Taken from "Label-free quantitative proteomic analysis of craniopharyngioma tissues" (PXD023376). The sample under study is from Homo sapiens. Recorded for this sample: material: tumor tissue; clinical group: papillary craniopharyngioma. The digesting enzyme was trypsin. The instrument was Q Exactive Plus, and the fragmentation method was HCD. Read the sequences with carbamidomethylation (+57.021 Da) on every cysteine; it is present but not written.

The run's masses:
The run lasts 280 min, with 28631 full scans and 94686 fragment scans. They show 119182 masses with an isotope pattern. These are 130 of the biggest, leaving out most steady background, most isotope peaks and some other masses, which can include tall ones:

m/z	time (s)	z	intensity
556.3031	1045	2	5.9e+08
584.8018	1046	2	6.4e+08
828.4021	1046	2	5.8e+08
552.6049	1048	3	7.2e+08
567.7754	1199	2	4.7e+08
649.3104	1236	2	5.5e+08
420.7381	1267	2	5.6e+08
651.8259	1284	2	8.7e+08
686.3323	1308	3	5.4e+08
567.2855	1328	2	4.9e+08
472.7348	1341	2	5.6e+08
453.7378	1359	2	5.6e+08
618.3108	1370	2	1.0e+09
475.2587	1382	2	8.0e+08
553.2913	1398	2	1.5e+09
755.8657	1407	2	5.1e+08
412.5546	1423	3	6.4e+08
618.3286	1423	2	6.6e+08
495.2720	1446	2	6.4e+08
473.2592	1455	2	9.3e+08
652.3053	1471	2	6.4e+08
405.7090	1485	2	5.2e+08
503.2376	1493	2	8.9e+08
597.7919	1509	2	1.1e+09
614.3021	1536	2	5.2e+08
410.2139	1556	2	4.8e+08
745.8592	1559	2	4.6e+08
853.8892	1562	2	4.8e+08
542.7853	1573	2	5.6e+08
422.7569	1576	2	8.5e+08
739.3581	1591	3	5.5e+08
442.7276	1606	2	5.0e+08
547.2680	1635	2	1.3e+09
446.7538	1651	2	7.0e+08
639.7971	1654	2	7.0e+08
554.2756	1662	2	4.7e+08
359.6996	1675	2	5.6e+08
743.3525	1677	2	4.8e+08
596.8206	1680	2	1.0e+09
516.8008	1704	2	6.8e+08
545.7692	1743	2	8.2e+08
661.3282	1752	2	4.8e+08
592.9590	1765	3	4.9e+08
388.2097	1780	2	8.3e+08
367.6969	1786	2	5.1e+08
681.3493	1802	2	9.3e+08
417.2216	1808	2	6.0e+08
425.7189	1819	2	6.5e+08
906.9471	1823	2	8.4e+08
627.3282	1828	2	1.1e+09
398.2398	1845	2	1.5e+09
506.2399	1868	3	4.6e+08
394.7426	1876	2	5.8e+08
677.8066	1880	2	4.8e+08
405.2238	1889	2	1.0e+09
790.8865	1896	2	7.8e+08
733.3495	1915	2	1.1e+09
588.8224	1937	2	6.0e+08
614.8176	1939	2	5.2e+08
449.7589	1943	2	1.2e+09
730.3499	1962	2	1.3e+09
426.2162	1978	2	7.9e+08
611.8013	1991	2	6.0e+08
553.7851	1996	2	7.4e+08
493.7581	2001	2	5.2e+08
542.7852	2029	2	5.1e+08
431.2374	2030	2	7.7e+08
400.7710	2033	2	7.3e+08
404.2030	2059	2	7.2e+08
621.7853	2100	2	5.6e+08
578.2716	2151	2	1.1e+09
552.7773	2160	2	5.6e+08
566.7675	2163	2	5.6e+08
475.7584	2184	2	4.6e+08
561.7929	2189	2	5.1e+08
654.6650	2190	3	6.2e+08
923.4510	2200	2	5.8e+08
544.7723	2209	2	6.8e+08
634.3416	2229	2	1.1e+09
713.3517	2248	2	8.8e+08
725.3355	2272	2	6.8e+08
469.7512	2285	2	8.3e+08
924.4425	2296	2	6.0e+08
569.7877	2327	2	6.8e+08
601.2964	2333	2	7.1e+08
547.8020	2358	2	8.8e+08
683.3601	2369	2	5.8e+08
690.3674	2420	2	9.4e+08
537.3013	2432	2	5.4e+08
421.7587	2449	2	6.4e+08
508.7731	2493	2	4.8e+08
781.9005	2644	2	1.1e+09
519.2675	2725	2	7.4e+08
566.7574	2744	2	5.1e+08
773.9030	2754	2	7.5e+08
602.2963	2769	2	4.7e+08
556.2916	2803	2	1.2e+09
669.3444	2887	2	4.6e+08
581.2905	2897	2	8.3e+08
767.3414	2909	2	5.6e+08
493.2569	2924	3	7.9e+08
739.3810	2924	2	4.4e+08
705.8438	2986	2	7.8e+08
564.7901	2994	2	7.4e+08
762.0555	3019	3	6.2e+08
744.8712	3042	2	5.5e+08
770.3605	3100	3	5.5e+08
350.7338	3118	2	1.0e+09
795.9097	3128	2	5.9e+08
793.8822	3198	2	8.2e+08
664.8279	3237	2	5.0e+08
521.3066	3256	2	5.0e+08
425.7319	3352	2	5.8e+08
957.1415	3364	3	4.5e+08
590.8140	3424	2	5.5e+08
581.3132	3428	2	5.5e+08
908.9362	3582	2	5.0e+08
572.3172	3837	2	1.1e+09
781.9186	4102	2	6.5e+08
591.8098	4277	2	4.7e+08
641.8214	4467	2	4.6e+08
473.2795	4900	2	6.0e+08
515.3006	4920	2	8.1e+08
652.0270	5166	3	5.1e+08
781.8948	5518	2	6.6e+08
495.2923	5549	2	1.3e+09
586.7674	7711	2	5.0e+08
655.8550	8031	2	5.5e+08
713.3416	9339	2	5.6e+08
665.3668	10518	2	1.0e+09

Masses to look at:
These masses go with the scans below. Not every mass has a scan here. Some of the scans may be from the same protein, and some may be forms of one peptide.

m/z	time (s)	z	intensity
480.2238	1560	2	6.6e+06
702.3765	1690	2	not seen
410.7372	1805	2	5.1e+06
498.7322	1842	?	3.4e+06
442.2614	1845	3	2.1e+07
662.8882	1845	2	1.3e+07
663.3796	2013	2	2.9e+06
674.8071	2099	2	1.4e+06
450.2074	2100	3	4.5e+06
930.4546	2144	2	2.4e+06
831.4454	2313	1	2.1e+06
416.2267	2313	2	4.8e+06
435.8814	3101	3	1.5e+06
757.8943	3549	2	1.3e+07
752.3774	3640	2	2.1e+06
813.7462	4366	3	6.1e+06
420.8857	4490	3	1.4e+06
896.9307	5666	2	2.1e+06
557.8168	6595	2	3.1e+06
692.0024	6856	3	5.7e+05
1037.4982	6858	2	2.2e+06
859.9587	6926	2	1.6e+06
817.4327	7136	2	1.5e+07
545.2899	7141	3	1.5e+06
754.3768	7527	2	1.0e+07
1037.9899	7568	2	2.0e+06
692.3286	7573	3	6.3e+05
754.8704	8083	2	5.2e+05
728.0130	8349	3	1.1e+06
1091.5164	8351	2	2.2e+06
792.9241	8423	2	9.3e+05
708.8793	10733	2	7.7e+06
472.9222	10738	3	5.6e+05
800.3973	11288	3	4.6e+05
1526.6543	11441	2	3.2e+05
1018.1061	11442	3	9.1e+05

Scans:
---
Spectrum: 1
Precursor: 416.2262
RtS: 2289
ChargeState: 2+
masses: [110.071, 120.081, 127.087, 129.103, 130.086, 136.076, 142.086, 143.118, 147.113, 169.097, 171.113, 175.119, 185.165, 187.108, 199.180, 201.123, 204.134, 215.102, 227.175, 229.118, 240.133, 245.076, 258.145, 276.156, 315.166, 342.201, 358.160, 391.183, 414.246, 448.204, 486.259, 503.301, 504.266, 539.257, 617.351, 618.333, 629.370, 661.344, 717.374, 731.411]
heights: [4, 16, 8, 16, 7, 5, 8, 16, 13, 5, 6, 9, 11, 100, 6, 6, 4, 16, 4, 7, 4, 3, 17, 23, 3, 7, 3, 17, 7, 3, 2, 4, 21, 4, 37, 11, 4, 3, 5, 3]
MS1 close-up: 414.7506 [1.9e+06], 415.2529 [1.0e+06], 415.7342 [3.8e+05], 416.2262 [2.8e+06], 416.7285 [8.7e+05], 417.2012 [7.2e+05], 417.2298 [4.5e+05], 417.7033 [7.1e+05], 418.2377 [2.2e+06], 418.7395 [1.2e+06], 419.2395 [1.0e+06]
Potential peptides:
1. DVILDEK (very high, 99%)
Source protein: Myoferlin (MYOF, Q9NZM1)
What each peak is: a_2+ (187.108); y_5+ (617.351); y_2+ (276.156); y_4+ (504.266); y_2-H2O+ (258.145); y_3+ (391.183); b_2+ (215.102); y_1-H2O+ (129.103); y_1+ (147.113); y_1-NH3+ (130.086); int(LD) (229.118); int(ILD) (342.201); int(LD-CO) (201.123); int(IL-CO) (199.180); int(IL) (227.175); int(LDE) (358.160); int(DE) (245.076); y_4-H2O+ (486.259)

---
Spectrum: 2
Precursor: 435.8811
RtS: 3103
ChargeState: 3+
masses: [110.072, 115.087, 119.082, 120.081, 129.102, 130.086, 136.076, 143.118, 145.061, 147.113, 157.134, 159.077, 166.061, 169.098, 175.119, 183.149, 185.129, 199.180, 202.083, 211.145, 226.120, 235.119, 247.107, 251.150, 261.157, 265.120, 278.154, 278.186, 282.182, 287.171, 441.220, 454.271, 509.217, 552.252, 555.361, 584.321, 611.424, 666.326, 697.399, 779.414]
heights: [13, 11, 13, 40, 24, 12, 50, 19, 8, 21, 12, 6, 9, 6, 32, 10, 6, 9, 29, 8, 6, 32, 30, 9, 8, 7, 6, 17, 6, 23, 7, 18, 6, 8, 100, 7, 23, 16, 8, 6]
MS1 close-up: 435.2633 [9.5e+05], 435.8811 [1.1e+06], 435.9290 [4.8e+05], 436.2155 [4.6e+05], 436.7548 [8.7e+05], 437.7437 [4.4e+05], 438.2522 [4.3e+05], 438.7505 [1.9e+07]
Potential peptides:
1. EYPHLPQYMK (very high, 99%)
Source protein: Collagen alpha-1(VIII) chain (COL8A1, P27658)
What each peak is: imm(Y) (136.076); y_1-H2O+ (129.102); y_1+ (147.113); y_5+ (666.326); imm(H) (110.072); y_1-NH3+ (130.086); y_4-NH3+ (552.252); a_2+ (265.120); y_3+ (441.220); y_2+ (278.154); b_4-H2O+ (509.217); y_6+ (779.414)

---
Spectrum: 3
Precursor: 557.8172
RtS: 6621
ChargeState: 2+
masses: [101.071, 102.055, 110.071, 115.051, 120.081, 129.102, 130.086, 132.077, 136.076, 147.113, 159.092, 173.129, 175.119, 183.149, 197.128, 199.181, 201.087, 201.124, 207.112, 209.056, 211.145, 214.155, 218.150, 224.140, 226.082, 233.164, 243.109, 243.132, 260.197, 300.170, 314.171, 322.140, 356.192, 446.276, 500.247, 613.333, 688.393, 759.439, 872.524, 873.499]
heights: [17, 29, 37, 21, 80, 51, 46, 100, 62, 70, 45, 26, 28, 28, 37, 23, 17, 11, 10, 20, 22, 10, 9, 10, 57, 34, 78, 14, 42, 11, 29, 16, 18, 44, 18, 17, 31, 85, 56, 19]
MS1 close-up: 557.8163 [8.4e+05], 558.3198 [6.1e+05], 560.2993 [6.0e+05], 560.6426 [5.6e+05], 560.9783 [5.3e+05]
Potential peptides:
1. NQLAELWLK (very high, 99%)
Source protein: Myoferlin (MYOF, Q9NZM1)
What each peak is: y_6+ (759.439); b_2+ (243.109); y_1+ (147.113); b_2-NH3+ (226.082); y_7+ (872.524); y_1-H2O+ (129.102); y_1-NH3+ (130.086); imm(W) (159.092); y_3+ (446.276); y_2+ (260.197); imm(E) (102.055); int(LAE) (314.171); b_3+ (356.192); int(AELW) (500.247); imm(Q) (101.071); int(AE) (201.087); int(EL) (243.132); int(LW) (300.170)

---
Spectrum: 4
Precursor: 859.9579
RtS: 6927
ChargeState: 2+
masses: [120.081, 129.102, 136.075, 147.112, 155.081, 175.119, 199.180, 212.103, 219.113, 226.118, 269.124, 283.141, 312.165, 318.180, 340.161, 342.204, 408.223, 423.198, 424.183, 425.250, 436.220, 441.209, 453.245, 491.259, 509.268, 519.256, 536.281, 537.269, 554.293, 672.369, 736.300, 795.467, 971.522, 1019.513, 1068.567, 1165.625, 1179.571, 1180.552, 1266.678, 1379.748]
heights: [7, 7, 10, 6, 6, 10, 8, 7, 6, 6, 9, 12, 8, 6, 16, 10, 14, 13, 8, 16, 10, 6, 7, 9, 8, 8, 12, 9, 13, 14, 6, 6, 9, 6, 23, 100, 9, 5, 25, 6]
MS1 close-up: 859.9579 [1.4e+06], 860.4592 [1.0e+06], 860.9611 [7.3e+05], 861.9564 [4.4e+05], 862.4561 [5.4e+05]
Potential peptides:
1. GPNALTPPPTTPEWIK (very high, 99%)
Source protein: Sodium/potassium-transporting ATPase subunit alpha-1 (ATP1A1, P05023)
What each peak is: y_10+ (1165.625); y_11+ (1266.678); y_9+ (1068.567); b_4+ (340.161); a_5+ (425.250); y_5+ (672.369); b_6+ (554.293); b_6-H2O+ (536.281); int(PNA) (283.141); b_5-NH3+ (436.220); b_6-NH3+ (537.269); y_8+ (971.522); b_3+ (269.124); a_4+ (312.165); int(PN) (212.103); y_1-H2O+ (129.102); b_5+ (453.245); y_12+ (1379.748); b_2+ (155.081); y_1+ (147.112)

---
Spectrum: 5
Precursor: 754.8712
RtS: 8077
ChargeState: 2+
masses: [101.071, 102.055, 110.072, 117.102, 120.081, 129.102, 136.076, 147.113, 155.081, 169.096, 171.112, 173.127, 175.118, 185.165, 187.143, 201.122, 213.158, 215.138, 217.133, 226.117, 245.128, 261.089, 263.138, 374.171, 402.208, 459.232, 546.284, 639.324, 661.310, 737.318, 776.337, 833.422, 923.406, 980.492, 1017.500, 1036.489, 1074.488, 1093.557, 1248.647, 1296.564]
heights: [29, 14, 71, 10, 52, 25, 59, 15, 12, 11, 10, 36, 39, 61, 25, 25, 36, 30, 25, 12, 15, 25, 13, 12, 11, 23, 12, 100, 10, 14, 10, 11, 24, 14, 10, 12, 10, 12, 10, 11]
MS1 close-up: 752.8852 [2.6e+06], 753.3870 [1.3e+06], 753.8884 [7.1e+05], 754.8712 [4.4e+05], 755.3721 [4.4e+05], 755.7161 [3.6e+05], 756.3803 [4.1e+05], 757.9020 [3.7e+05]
Potential peptides:
1. VIMELFDN[+0.9840]DQVGK (very high, 98%)
Source protein: Myoferlin (MYOF, Q9NZM1)
What each peak is: a_2+ (185.165); imm(F) (120.081); b_2+ (213.158); imm(Q) (101.071); y_1-H2O+ (129.102); y_8+ (923.406); y_1+ (147.113); imm(E) (102.055); y_5+ (546.284); y_9+ (1036.489); int(IME) (374.171); y_11+ (1296.564); y_6+ (661.310); y_7+ (776.337)

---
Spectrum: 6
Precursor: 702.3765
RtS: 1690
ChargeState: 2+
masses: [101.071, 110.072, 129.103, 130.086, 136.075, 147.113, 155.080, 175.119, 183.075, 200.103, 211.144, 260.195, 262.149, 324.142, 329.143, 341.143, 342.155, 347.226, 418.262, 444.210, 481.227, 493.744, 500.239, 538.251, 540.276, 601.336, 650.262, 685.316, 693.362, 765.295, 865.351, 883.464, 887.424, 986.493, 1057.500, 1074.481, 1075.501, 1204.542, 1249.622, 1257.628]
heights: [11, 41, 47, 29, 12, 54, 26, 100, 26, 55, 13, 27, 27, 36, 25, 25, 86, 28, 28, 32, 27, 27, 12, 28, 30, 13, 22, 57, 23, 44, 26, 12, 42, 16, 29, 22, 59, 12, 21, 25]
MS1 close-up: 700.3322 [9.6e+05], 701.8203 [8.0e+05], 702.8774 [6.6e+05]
Potential peptides:
1. TREETAAQVASLK (high, 90%)
Source protein: Polycystin-2 (PKD2, Q13563)
What each peak is: y_1+ (147.113); y_1-H2O+ (129.103); b_8+ (887.424); b_8++ (444.210); y_1-NH3+ (130.086); y_4+ (418.262); y_3+ (347.226); y_2+ (260.195); b_9++ (493.744); b_12+ (1257.628); parent-H2O++ (693.362); b_9+ (986.493); imm(Q) (101.071)

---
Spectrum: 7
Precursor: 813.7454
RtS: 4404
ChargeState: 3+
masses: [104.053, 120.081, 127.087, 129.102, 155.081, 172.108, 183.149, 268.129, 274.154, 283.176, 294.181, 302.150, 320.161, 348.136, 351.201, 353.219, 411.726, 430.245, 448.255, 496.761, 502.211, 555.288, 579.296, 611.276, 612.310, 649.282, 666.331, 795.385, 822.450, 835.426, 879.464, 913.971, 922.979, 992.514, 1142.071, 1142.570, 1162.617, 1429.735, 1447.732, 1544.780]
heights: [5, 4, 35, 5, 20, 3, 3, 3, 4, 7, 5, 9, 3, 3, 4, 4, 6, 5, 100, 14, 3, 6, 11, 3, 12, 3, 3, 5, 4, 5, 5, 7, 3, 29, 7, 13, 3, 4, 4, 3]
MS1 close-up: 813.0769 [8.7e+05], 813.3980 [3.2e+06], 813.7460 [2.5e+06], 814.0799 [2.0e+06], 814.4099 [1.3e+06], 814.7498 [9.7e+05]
Potential peptides: none found

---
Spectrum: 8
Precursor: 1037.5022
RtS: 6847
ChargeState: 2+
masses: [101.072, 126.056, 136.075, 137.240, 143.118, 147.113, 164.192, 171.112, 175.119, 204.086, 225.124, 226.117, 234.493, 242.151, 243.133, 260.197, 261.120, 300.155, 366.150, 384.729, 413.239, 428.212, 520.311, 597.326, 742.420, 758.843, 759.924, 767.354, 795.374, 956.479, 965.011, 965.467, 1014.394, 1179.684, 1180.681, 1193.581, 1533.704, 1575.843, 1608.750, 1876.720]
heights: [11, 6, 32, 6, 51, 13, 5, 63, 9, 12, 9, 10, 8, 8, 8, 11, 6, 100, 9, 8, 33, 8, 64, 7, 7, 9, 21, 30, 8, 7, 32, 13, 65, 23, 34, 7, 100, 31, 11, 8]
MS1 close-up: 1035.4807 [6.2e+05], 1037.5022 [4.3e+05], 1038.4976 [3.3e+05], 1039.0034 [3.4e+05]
Potential peptides:
1. GLELQPQDNNGLCDPYIK (very high, 99%)
Source protein: Myoferlin (MYOF, Q9NZM1)
What each peak is: b_3+ (300.155); y_13+ (1533.704); y_4+ (520.311); b_2+ (171.112); a_2+ (143.118); b_4+ (413.239); imm(Y) (136.075); y_13++ (767.354); y_8+ (965.467); y_1+ (147.113); imm(Q) (101.072); y_2+ (260.197); int(QP) (226.117); y_13-NH3++ (758.843); int(LE-H2O) (225.124); int(LE) (243.133); int(LQ) (242.151); y_6+ (795.374)

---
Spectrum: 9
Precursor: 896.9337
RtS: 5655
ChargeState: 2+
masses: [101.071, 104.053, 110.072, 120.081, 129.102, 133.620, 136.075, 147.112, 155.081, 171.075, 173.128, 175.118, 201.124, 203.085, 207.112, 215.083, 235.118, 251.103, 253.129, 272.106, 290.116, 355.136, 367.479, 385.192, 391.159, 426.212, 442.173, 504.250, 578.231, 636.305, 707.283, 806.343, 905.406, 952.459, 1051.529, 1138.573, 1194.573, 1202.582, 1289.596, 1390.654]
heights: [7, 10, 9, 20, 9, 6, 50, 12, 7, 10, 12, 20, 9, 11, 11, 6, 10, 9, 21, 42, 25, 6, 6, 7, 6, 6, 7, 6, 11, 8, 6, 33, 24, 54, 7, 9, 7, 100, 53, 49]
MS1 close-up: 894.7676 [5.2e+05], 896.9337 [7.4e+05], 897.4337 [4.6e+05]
Potential peptides:
1. MASITSPSLVVECGGER (very high, 99%)
Source protein: Myoferlin (MYOF, Q9NZM1)
What each peak is: y_11+ (1202.582); y_12+ (1289.596); y_13+ (1390.654); b_3-H2O+ (272.106); y_7+ (806.343); b_3+ (290.116); y_8+ (905.406); y_1+ (175.118); int(SI-CO) (173.128); y_5+ (578.231); b_2+ (203.085); imm(M) (104.053); int(SI) (201.124); y_12-H2O++ (636.305); b_4-H2O+ (385.192); y_6+ (707.283); b_5+ (504.250)

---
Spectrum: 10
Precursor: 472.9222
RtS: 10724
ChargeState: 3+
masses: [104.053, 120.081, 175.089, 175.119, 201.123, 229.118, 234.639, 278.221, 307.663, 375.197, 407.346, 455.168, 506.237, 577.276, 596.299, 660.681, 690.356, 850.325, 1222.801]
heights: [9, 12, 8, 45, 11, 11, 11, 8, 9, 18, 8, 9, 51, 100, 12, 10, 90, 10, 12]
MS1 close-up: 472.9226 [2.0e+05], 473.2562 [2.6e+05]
Potential peptides:
1. LDAVNTLLAMAER (very high, 99%)
Source protein: Myoferlin (MYOF, Q9NZM1)
What each peak is: y_5+ (577.276); y_6+ (690.356); y_4+ (506.237); y_1+ (175.119); y_3+ (375.197); b_6-H2O+ (596.299); b_2+ (229.118); a_2+ (201.123); imm(M) (104.053)

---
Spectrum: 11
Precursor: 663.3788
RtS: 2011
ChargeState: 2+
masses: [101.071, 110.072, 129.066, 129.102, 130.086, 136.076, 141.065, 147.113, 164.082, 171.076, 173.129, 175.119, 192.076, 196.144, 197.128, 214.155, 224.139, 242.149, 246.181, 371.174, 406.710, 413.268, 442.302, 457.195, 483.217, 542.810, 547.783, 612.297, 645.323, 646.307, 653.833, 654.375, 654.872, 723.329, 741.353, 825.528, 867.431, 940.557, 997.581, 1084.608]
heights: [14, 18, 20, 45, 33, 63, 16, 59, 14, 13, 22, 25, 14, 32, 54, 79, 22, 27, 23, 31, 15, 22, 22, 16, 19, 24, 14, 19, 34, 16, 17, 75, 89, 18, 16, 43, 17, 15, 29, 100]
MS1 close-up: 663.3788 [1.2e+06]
Potential peptides:
1. QLSGN[+0.9840]NIRPVVK (very high, 99%)
Source protein: Myoferlin (MYOF, Q9NZM1)
What each peak is: y_10+ (1084.608); parent-NH3++ (654.872); a_2+ (214.155); parent-H2O++ (654.375); y_1+ (147.113); int(PV) (197.128); y_1-H2O+ (129.102); y_7+ (825.528); y_1-NH3+ (130.086); y_9+ (997.581); b_2+ (242.149); y_10++ (542.810); y_2+ (246.181); b_2-H2O+ (224.139); y_4+ (442.302); y_7++ (413.268); b_5-H2O+ (483.217); b_8-NH3+ (867.431); y_8+ (940.557); a_1+ (101.071)

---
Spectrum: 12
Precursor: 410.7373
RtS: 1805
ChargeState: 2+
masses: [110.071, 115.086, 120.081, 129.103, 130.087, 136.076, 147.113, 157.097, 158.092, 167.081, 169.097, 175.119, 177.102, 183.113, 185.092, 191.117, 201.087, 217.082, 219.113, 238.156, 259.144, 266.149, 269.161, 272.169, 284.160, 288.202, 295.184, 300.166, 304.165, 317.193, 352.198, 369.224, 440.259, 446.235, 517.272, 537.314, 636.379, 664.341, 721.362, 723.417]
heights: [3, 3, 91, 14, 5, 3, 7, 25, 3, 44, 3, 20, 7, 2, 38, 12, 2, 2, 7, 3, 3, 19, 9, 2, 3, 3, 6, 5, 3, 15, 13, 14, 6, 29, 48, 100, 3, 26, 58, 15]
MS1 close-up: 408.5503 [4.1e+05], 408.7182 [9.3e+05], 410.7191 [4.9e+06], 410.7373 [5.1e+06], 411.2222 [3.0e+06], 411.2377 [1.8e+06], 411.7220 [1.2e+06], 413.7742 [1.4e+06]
Potential peptides:
1. PSVPAPPR (very high, 99%)
Source protein: Myoferlin (MYOF, Q9NZM1)
What each peak is: y_5+ (537.314); b_2-H2O+ (167.081); b_2+ (185.092); a_2+ (157.097); y_1+ (175.119); b_3-H2O+ (266.149); y_7+ (723.417); y_3+ (369.224); y_3-NH3+ (352.198); y_5++ (269.161); y_4+ (440.259); y_1-NH3+ (158.092); int(PA) (169.097); b_3+ (284.160); y_6+ (636.379); y_2+ (272.169)

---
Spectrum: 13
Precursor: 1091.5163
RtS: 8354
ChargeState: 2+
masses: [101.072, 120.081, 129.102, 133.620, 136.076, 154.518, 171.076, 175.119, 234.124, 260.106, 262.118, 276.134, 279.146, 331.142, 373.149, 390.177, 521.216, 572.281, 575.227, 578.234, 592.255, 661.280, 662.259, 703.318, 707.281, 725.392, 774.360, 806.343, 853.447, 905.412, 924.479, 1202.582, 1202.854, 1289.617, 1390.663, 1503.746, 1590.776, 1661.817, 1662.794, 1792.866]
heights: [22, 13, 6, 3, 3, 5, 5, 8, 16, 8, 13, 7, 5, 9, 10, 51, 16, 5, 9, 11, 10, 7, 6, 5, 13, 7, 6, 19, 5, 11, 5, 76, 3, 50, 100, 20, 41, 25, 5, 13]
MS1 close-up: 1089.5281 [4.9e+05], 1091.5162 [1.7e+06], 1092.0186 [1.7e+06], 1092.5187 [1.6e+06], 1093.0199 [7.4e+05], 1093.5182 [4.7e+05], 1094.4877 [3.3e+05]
Compared with scan 9, the neutral mass is about 389.17 Da heavier. The peaks in common include that scan's y_1+, y_5+, y_6+, y_7+, y_8+, y_11+, y_12+ and y_13+. Shifted by that mass: scan 9's b_2+ to 592.255 (b_5+ here).
Potential peptides:
1. NFQMASITSPSLVVECGGER (very high, 99%)
Source protein: Myoferlin (MYOF, Q9NZM1)
What each peak is: y_13+ (1390.663); y_11+ (1202.582); b_3+ (390.177); y_12+ (1289.617); y_15+ (1590.776); y_16+ (1661.817); imm(Q) (101.072); y_14+ (1503.746); y_7+ (806.343); b_4+ (521.216); a_2+ (234.124); y_17+ (1792.866); b_2+ (262.118); y_6+ (707.281); imm(F) (120.081); y_8+ (905.412); y_5+ (578.234); b_5+ (592.255); b_3-NH3+ (373.149); int(QMA) (331.142); b_5-NH3+ (575.227); y_1+ (175.119); int(QM) (260.106); int(FQ) (276.134); b_6-H2O+ (661.280); b_7-H2O+ (774.360); b_6-NH3+ (662.259)

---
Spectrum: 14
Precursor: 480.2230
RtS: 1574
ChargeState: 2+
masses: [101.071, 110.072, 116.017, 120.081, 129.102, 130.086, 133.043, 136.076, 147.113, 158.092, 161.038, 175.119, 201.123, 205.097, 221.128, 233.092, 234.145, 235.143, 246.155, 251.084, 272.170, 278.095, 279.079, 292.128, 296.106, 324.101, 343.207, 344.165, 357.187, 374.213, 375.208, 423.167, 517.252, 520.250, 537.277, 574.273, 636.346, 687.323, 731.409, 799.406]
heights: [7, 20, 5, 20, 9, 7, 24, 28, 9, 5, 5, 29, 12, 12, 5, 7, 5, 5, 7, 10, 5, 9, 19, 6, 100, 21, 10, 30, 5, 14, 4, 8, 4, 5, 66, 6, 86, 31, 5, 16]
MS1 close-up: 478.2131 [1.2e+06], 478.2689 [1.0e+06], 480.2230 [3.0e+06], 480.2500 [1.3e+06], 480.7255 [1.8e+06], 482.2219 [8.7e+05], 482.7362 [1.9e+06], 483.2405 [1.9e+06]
Potential peptides:
1. CYVYQAR (very high, 99%)
Source protein: Myoferlin (MYOF, Q9NZM1)
What each peak is: a_2+ (296.106); y_5+ (636.346); y_4+ (537.277); y_1+ (175.119); imm(Y) (136.076); a_1+ (133.043); b_2+ (324.101); y_6+ (799.406); y_3+ (374.213); b_3+ (423.167); y_2+ (246.155); imm(Q) (101.071); int(YQ) (292.128); y_4-NH3+ (520.250); y_3-NH3+ (357.187); y_1-NH3+ (158.092)

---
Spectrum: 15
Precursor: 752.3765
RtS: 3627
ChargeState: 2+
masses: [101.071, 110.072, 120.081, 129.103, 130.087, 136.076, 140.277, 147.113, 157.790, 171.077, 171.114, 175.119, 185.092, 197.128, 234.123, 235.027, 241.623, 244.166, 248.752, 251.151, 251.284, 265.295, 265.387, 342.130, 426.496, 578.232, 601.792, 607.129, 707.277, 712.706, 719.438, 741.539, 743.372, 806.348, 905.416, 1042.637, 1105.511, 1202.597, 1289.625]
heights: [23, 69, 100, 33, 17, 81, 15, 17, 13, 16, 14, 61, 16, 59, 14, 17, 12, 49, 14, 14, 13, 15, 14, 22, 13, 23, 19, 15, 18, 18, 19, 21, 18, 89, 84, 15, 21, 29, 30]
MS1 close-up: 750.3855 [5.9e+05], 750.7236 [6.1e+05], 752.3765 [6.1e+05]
Compared with scan 9, this peptide measures about 289.11 Da lighter. Recurring here: scan 9's y_1+, y_5+, y_6+, y_7+, y_8+ and y_11+.
Potential peptides:
1. ITSPSLVVECGGER (very high, 99%)
Source protein: Myoferlin (MYOF, Q9NZM1)
What each peak is: y_7+ (806.348); y_8+ (905.416); y_1+ (175.119); b_2-H2O+ (197.128); y_12+ (1289.625); y_11+ (1202.597); y_5+ (578.232); y_10+ (1105.511); y_11++ (601.792); y_6+ (707.277); parent-H2O++ (743.372)

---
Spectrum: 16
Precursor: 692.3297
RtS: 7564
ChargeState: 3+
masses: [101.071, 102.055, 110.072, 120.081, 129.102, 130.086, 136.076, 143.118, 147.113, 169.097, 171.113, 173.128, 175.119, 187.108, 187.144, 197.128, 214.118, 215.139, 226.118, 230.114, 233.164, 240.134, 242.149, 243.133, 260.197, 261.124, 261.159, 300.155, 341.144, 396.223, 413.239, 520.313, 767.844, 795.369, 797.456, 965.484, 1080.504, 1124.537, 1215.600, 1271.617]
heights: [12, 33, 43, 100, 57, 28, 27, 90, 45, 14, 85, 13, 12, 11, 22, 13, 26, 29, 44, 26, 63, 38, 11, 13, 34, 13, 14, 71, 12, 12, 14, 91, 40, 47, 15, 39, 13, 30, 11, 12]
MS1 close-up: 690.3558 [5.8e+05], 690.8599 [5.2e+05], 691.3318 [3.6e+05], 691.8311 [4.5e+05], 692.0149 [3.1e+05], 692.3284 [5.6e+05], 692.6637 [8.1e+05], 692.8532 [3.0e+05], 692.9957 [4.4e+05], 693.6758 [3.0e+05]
Compared with scan 8, this peptide measures about 0.98 Da heavier. The peaks in common include scan 8's b_2+, b_3+, b_4+, y_1+, y_2+, y_4+, y_6+ and y_8+. Moved by the same mass, divided by the ion's charge: that scan's y_13++ to 767.844.
Potential peptides:
1. GLELQPQDNN[+0.9840]GLCDPYIK (very high, 98%)
Source protein: Myoferlin (MYOF, Q9NZM1)
What each peak is: y_4+ (520.313); a_2+ (143.118); b_2+ (171.113); b_3+ (300.155); y_1-H2O+ (129.102); y_6+ (795.369); y_1+ (147.113); int(QP) (226.118); y_13++ (767.844); y_8+ (965.484); y_2+ (260.197); imm(E) (102.055); int(LE-CO) (215.139); y_1-NH3+ (130.086); imm(Y) (136.076); b_4+ (413.239); y_9+ (1080.504); int(LE) (243.133); int(PY) (261.124); imm(Q) (101.071); int(PQD) (341.144); int(LQ) (242.149)

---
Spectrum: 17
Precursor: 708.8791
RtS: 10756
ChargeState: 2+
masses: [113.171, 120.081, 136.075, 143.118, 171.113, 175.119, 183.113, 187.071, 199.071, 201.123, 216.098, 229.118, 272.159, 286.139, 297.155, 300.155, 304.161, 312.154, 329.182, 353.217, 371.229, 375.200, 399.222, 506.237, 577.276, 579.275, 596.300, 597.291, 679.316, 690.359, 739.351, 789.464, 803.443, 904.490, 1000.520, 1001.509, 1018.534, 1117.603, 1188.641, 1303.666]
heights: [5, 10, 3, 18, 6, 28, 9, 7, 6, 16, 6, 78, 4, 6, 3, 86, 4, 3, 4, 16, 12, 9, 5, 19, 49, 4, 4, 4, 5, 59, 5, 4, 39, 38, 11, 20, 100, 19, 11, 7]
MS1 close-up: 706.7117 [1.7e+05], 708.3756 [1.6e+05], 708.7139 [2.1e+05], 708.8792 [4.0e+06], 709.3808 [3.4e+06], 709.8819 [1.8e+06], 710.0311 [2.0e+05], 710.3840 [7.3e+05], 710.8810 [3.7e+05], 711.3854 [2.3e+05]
Same neutral mass as scan 10, at another charge. Recurring here: scan 10's b_2+, y_1+, y_3+, y_4+, y_5+ and y_6+.
Potential peptides:
1. LDAVNTLLAMAER (very high, 99%)
Source protein: Myoferlin (MYOF, Q9NZM1)
What each peak is: y_9+ (1018.534); b_3+ (300.155); b_2+ (229.118); y_6+ (690.359); y_5+ (577.276); y_7+ (803.443); y_8+ (904.490); y_1+ (175.119); y_9-NH3+ (1001.509); y_4+ (506.237); y_10+ (1117.603); int(AV-CO) (143.118); a_2+ (201.123); a_4+ (371.229); y_9-H2O+ (1000.520); y_11+ (1188.641); y_3+ (375.200); int(DA) (187.071); y_12+ (1303.666); int(AV) (171.113); int(DAV) (286.139); int(NT) (216.098); b_4+ (399.222); b_6-H2O+ (596.300); a_3+ (272.159); y_2+ (304.161); b_6-NH3+ (597.291); int(NTL) (329.182)

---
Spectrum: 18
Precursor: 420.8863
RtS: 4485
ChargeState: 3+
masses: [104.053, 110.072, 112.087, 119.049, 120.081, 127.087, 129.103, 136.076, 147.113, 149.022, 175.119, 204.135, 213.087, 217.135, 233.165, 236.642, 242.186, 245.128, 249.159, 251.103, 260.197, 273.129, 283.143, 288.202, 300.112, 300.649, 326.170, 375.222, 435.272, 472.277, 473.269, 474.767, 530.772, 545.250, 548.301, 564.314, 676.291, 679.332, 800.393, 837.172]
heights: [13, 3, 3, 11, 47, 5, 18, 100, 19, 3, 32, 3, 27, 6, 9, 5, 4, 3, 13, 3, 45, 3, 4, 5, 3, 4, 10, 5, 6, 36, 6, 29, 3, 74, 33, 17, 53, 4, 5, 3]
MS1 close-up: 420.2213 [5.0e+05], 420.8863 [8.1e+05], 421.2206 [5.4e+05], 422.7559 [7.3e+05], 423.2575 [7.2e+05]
Potential peptides:
1. CRLDMIPDLK (very high, 99%)
Source protein: Myoferlin (MYOF, Q9NZM1)
What each peak is: b_4+ (545.250); b_5+ (676.291); y_2+ (260.197); y_4+ (472.277); y_1+ (147.113); y_1-H2O+ (129.103); imm(M) (104.053); int(IPD) (326.170); y_3+ (375.222); y_4++ (236.642); y_2-H2O+ (242.186); imm(R-NH3) (112.087); b_4++ (273.129); b_2-NH3+ (300.112)

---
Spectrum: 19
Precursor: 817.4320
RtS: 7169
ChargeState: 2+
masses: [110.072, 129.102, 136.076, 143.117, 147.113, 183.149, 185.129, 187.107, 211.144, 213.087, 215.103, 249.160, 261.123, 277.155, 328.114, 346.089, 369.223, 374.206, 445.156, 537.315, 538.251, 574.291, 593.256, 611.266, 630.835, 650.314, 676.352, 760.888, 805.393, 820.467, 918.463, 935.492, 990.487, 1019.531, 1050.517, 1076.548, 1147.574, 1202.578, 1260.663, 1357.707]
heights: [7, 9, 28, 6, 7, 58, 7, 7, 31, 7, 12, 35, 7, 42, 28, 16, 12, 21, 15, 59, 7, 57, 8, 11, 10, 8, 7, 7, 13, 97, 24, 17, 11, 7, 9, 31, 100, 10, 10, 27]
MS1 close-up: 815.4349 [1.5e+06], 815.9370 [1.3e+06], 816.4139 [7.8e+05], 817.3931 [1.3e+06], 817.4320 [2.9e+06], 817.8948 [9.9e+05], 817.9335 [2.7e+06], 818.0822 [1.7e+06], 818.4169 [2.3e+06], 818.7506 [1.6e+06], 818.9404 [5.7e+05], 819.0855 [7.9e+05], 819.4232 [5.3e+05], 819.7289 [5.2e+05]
Potential peptides:
1. IYPLPDDPSVPAPPR (very high, 99%)
Source protein: Myoferlin (MYOF, Q9NZM1)
What each peak is: y_11+ (1147.574); y_8+ (820.467); y_5+ (537.315); int(PL-CO) (183.149); y_11++ (574.291); b_2+ (277.155); a_2+ (249.160); int(PL) (211.144); imm(Y) (136.076); int(PDD) (328.114); y_13+ (1357.707); y_9-NH3+ (918.463); b_3+ (374.206); y_9+ (935.492); y_3+ (369.223); int(PDDPSV) (611.266); y_12++ (630.835); y_12+ (1260.663); y_10+ (1050.517); y_14++ (760.888); int(PD) (213.087); int(YP) (261.123); int(SV) (187.107); int(PLPDD) (538.251)

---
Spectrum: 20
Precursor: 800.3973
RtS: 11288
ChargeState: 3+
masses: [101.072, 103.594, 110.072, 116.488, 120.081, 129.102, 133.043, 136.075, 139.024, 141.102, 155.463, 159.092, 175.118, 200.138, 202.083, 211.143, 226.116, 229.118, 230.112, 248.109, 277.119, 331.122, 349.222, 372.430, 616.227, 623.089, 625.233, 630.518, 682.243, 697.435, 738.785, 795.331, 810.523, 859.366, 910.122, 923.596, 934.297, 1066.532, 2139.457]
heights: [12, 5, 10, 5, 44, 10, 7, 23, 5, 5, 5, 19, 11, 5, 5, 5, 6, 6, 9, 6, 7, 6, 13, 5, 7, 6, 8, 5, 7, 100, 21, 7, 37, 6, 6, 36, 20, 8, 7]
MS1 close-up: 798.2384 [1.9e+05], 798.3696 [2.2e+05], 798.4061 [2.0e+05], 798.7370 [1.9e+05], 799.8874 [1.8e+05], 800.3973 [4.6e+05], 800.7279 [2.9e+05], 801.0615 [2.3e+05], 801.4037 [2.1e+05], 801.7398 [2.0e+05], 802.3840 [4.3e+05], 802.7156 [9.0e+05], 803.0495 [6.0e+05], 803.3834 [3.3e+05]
Potential peptides:
1. DRDN[+0.9840]DSDDVESNLLLPAGIALR (low, 55%)
Source protein: Myoferlin (MYOF, Q9NZM1), if the peptide is right
What each peak is: y_7+ (697.435); y_8+ (810.523); y_9+ (923.596); b_13++ (738.785); b_8+ (934.297); y_7++ (349.222); y_1+ (175.118); b_11++ (625.233); b_11-H2O++ (616.227); b_14++ (795.331); b_12++ (682.243); int(PAG) (226.116); int(ESN) (331.122); int(VE) (229.118); int(LP) (211.143); int(SN) (202.083)

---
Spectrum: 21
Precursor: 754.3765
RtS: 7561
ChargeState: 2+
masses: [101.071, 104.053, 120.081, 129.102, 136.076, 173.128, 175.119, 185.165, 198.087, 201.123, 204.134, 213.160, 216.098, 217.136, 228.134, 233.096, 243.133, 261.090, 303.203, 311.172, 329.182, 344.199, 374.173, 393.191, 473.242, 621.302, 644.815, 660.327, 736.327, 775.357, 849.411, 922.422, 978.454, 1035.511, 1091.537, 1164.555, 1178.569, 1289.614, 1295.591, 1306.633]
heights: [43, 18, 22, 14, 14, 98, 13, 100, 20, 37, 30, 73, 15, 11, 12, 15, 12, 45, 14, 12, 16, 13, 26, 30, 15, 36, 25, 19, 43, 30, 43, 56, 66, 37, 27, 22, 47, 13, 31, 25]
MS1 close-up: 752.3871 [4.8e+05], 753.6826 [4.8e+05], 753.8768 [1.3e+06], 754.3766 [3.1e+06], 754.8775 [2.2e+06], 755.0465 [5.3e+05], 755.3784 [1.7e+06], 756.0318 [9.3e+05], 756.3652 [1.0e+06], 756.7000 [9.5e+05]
Against scan 5, the neutral mass is about 0.99 Da lighter. Shared peaks include that scan's b_2+. Shifted by that mass: that scan's y_6+ to 660.327, y_7+ to 775.357, y_8+ to 922.422, y_9+ to 1035.511, y_11+ to 1295.591.
Potential peptides:
1. VIMELFDNDQVGK (very high, 99%)
Source protein: Myoferlin (MYOF, Q9NZM1)
What each peak is: a_2+ (185.165); b_2+ (213.160); y_8+ (922.422); imm(Q) (101.071); y_9+ (1035.511); y_11+ (1295.591); y_2+ (204.134); y_7+ (775.357); int(IME) (374.173); imm(F) (120.081); y_10+ (1164.555); y_6+ (660.327); imm(M) (104.053); b_4+ (473.242); y_3+ (303.203); y_1-H2O+ (129.102); b_3+ (344.199)

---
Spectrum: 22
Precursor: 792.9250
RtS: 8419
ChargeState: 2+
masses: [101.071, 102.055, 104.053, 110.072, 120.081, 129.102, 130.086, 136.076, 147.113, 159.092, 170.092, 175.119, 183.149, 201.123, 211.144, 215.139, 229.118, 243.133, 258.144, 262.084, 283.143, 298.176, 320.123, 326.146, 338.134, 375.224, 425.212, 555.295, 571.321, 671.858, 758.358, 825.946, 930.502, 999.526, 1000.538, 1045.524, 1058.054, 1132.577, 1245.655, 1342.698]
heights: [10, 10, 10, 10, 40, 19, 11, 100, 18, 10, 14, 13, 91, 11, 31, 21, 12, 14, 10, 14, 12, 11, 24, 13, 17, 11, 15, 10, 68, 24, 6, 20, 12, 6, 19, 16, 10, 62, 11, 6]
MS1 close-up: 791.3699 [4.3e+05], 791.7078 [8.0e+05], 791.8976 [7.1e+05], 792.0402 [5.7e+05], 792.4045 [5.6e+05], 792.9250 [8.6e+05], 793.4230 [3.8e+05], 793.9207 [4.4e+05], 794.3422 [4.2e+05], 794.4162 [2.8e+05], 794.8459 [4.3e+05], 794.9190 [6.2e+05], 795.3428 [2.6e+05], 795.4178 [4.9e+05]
Potential peptides:
1. LEPISN[+0.9840]DDLLVVEK (very high, 98%)
Source protein: Myoferlin (MYOF, Q9NZM1)
What each peak is: y_10+ (1132.577); y_12++ (671.858); a_2+ (215.139); y_1-H2O+ (129.102); y_1+ (147.113); y_9+ (1045.524); b_2+ (243.133); y_8+ (930.502); int(PIS) (298.176); y_11+ (1245.655); y_1-NH3+ (130.086); y_3+ (375.224); y_2-H2O+ (258.144); imm(E) (102.055); y_12+ (1342.698)

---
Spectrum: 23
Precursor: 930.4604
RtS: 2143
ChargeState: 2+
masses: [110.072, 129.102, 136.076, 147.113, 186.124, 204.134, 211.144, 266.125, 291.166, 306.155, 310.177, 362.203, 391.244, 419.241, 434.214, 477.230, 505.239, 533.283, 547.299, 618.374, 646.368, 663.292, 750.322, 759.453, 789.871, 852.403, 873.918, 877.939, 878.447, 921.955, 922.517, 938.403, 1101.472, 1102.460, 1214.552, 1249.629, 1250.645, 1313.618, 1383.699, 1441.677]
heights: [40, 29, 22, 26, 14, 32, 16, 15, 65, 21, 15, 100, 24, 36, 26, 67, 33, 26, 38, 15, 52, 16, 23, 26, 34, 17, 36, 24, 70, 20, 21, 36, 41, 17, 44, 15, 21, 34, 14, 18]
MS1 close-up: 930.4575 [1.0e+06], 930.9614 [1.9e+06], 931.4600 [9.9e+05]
Potential peptides:
1. IPAHQVLYSTSGEN[+0.9840]ASGK (very high, 99%)
Source protein: Myoferlin (MYOF, Q9NZM1)
What each peak is: y_4+ (362.203); y_5+ (477.230); y_3+ (291.166); b_6+ (646.368); y_12+ (1214.552); y_11+ (1101.472); imm(H) (110.072); b_5+ (547.299); b_4+ (419.241); y_10+ (938.403); y_17++ (873.918); y_13+ (1313.618); y_15++ (789.871); y_2+ (204.134); y_1-H2O+ (129.102); int(PAHQ) (434.214); int(PAHQV) (533.283); y_1+ (147.113); b_7+ (759.453); a_4+ (391.244); y_8+ (750.322); imm(Y) (136.076); b_8+ (922.517); int(PAH) (306.155); parent-NH3++ (921.955); y_14+ (1441.677); y_7+ (663.292); b_2+ (211.144); int(HQ) (266.125); a_6+ (618.374); y_2-H2O+ (186.124); b_13+ (1383.699)

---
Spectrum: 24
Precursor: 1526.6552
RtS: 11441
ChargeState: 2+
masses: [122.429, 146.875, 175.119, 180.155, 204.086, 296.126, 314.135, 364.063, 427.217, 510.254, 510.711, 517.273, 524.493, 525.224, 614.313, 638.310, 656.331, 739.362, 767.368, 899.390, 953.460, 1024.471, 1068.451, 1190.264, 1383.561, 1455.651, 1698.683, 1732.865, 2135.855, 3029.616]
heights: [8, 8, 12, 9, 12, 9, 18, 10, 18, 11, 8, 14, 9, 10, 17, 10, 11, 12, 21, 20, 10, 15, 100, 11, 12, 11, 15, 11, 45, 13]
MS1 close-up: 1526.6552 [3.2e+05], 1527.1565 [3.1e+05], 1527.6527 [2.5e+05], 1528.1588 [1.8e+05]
Potential peptides:
1. AASPSELTCPPGWEWEDDAWSYDINR (high, 90%)
Source protein: Myoferlin (MYOF, Q9NZM1)
What each peak is: y_17++ (1068.451); y_6+ (767.368); b_9-H2O+ (899.390); int(PSEL) (427.217); int(PSE) (314.135); y_13+ (1698.683); y_8+ (1024.471); y_4+ (517.273); y_11+ (1383.561); b_8-H2O+ (739.362); y_1+ (175.119); b_7+ (656.331); y_7+ (953.460); b_7-H2O+ (638.310); b_6-H2O+ (525.224); int(PSE-H2O) (296.126)

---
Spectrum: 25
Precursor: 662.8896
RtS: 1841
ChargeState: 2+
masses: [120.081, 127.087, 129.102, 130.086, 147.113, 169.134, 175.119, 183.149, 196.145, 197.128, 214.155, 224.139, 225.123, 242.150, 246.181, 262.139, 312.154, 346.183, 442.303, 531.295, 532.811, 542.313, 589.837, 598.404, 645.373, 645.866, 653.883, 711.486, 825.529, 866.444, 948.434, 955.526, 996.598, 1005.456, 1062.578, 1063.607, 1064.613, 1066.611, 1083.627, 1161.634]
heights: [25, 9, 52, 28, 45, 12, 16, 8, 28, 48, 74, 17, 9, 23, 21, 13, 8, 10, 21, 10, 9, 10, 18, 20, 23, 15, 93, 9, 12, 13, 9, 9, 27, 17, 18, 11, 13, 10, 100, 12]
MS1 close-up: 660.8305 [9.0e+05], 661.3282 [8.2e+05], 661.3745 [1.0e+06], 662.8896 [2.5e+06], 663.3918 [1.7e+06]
Compared with scan 11, the neutral mass is about 0.98 Da lighter. Shared peaks include that scan's b_2+, y_1+, y_2+, y_4+ and y_7+. Moved by the same mass, divided by the ion's charge: that scan's y_9+ to 996.598, y_10+ to 1083.627, y_10++ to 542.313.
Potential peptides:
1. QLSGNNIRPVVK (very high, 99%)
Source protein: Myoferlin (MYOF, Q9NZM1)
What each peak is: y_10+ (1083.627); parent-H2O++ (653.883); a_2+ (214.155); y_1-H2O+ (129.102); int(PV) (197.128); y_1+ (147.113); y_1-NH3+ (130.086); y_9+ (996.598); b_2+ (242.150); y_4+ (442.303); y_2+ (246.181); y_5+ (598.404); b_11++ (589.837); b_10-NH3+ (1062.578); b_2-H2O+ (224.139); b_8-NH3+ (866.444); y_7+ (825.529); int(PV-CO) (169.134); b_11-NH3+ (1161.634); b_10-H2O++ (531.295); y_10++ (542.313); b_2-NH3+ (225.123); y_6+ (711.486); b_3-NH3+ (312.154)

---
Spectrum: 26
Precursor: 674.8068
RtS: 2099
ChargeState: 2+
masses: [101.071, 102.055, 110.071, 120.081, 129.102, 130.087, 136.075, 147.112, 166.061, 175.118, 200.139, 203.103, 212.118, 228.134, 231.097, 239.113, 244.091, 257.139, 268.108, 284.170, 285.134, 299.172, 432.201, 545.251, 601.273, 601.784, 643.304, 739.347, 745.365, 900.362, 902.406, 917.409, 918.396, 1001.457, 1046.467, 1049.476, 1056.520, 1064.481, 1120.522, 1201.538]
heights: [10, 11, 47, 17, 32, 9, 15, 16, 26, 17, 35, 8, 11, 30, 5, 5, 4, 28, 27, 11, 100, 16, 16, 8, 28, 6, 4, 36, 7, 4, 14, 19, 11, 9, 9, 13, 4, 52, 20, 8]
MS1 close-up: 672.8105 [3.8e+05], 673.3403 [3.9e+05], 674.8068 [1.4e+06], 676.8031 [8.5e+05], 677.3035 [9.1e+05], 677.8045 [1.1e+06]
Potential peptides:
1. FHFGDSLCTHK (very high, 99%)
Source protein: Mitochondrial-processing peptidase subunit beta (PMPCB, O75439)
What each peak is: b_2+ (285.134); y_9+ (1064.481); imm(H) (110.071); y_1-H2O+ (129.102); y_10++ (601.273); a_2+ (257.139); y_8+ (917.409); imm(F) (120.081); y_1+ (147.112); b_3+ (432.201); y_2+ (284.170); y_9-H2O+ (1046.467); y_1-NH3+ (130.087); y_10+ (1201.538); y_4+ (545.251); y_6+ (745.365); int(TH) (239.113)

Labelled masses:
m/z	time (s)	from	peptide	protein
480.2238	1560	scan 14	CYVYQAR	MYOF
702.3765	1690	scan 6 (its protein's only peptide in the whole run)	TREETAAQVASLK	PKD2 (rests on one peptide)
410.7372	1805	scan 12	PSVPAPPR	MYOF
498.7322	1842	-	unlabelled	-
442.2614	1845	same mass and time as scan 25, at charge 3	QLSGNNIRPVVK	MYOF
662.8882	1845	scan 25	QLSGNNIRPVVK	MYOF
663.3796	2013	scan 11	QLSGN[+0.9840]NIRPVVK	MYOF
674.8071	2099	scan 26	FHFGDSLCTHK	PMPCB
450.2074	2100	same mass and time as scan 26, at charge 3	FHFGDSLCTHK	PMPCB
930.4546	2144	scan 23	IPAHQVLYSTSGEN[+0.9840]ASGK	MYOF
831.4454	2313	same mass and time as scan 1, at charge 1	DVILDEK	MYOF
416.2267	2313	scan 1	DVILDEK	MYOF
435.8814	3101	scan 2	EYPHLPQYMK	COL8A1
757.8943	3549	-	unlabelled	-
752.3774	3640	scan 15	ITSPSLVVECGGER	MYOF
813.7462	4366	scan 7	unlabelled	-
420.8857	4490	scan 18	CRLDMIPDLK	MYOF
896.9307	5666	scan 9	MASITSPSLVVECGGER	MYOF
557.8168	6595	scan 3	NQLAELWLK	MYOF
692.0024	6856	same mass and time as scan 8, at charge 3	GLELQPQDNNGLCDPYIK	MYOF
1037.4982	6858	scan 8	GLELQPQDNNGLCDPYIK	MYOF
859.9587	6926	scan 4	GPNALTPPPTTPEWIK	ATP1A1
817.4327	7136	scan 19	IYPLPDDPSVPAPPR	MYOF
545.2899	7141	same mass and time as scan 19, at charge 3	IYPLPDDPSVPAPPR	MYOF
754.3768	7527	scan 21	VIMELFDNDQVGK	MYOF
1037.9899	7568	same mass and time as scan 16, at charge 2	GLELQPQDNN[+0.9840]GLCDPYIK	MYOF
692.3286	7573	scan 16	GLELQPQDNN[+0.9840]GLCDPYIK	MYOF
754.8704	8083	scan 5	VIMELFDN[+0.9840]DQVGK	MYOF
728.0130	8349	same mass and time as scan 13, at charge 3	NFQMASITSPSLVVECGGER	MYOF
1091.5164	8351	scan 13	NFQMASITSPSLVVECGGER	MYOF
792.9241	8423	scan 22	LEPISN[+0.9840]DDLLVVEK	MYOF
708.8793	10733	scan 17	LDAVNTLLAMAER	MYOF
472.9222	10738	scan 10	LDAVNTLLAMAER	MYOF
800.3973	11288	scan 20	DRDN[+0.9840]DSDDVESNLLLPAGIALR (uncertain)	MYOF, if the peptide is right
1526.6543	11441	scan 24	AASPSELTCPPGWEWEDDAWSYDINR	MYOF
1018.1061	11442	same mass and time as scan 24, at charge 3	AASPSELTCPPGWEWEDDAWSYDINR	MYOF

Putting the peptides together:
- Scans 1, 3, 5, 8, 9, 10, 11, 12, 13, 14, 15, 16, 17, 18, 19, 21, 22, 23, 24 and 25: 16 peptides of Myoferlin (MYOF, Q9NZM1). These scans cover residues 210-221, 554-567, 654-666, 685-693, 791-808, 961-986, 1143-1149, 1211-1223, 1318-1337, 1526-1540, 1562-1579, 1799-1805 and 1919-1928 of its 2061 residues. Scan 20 may belong here too.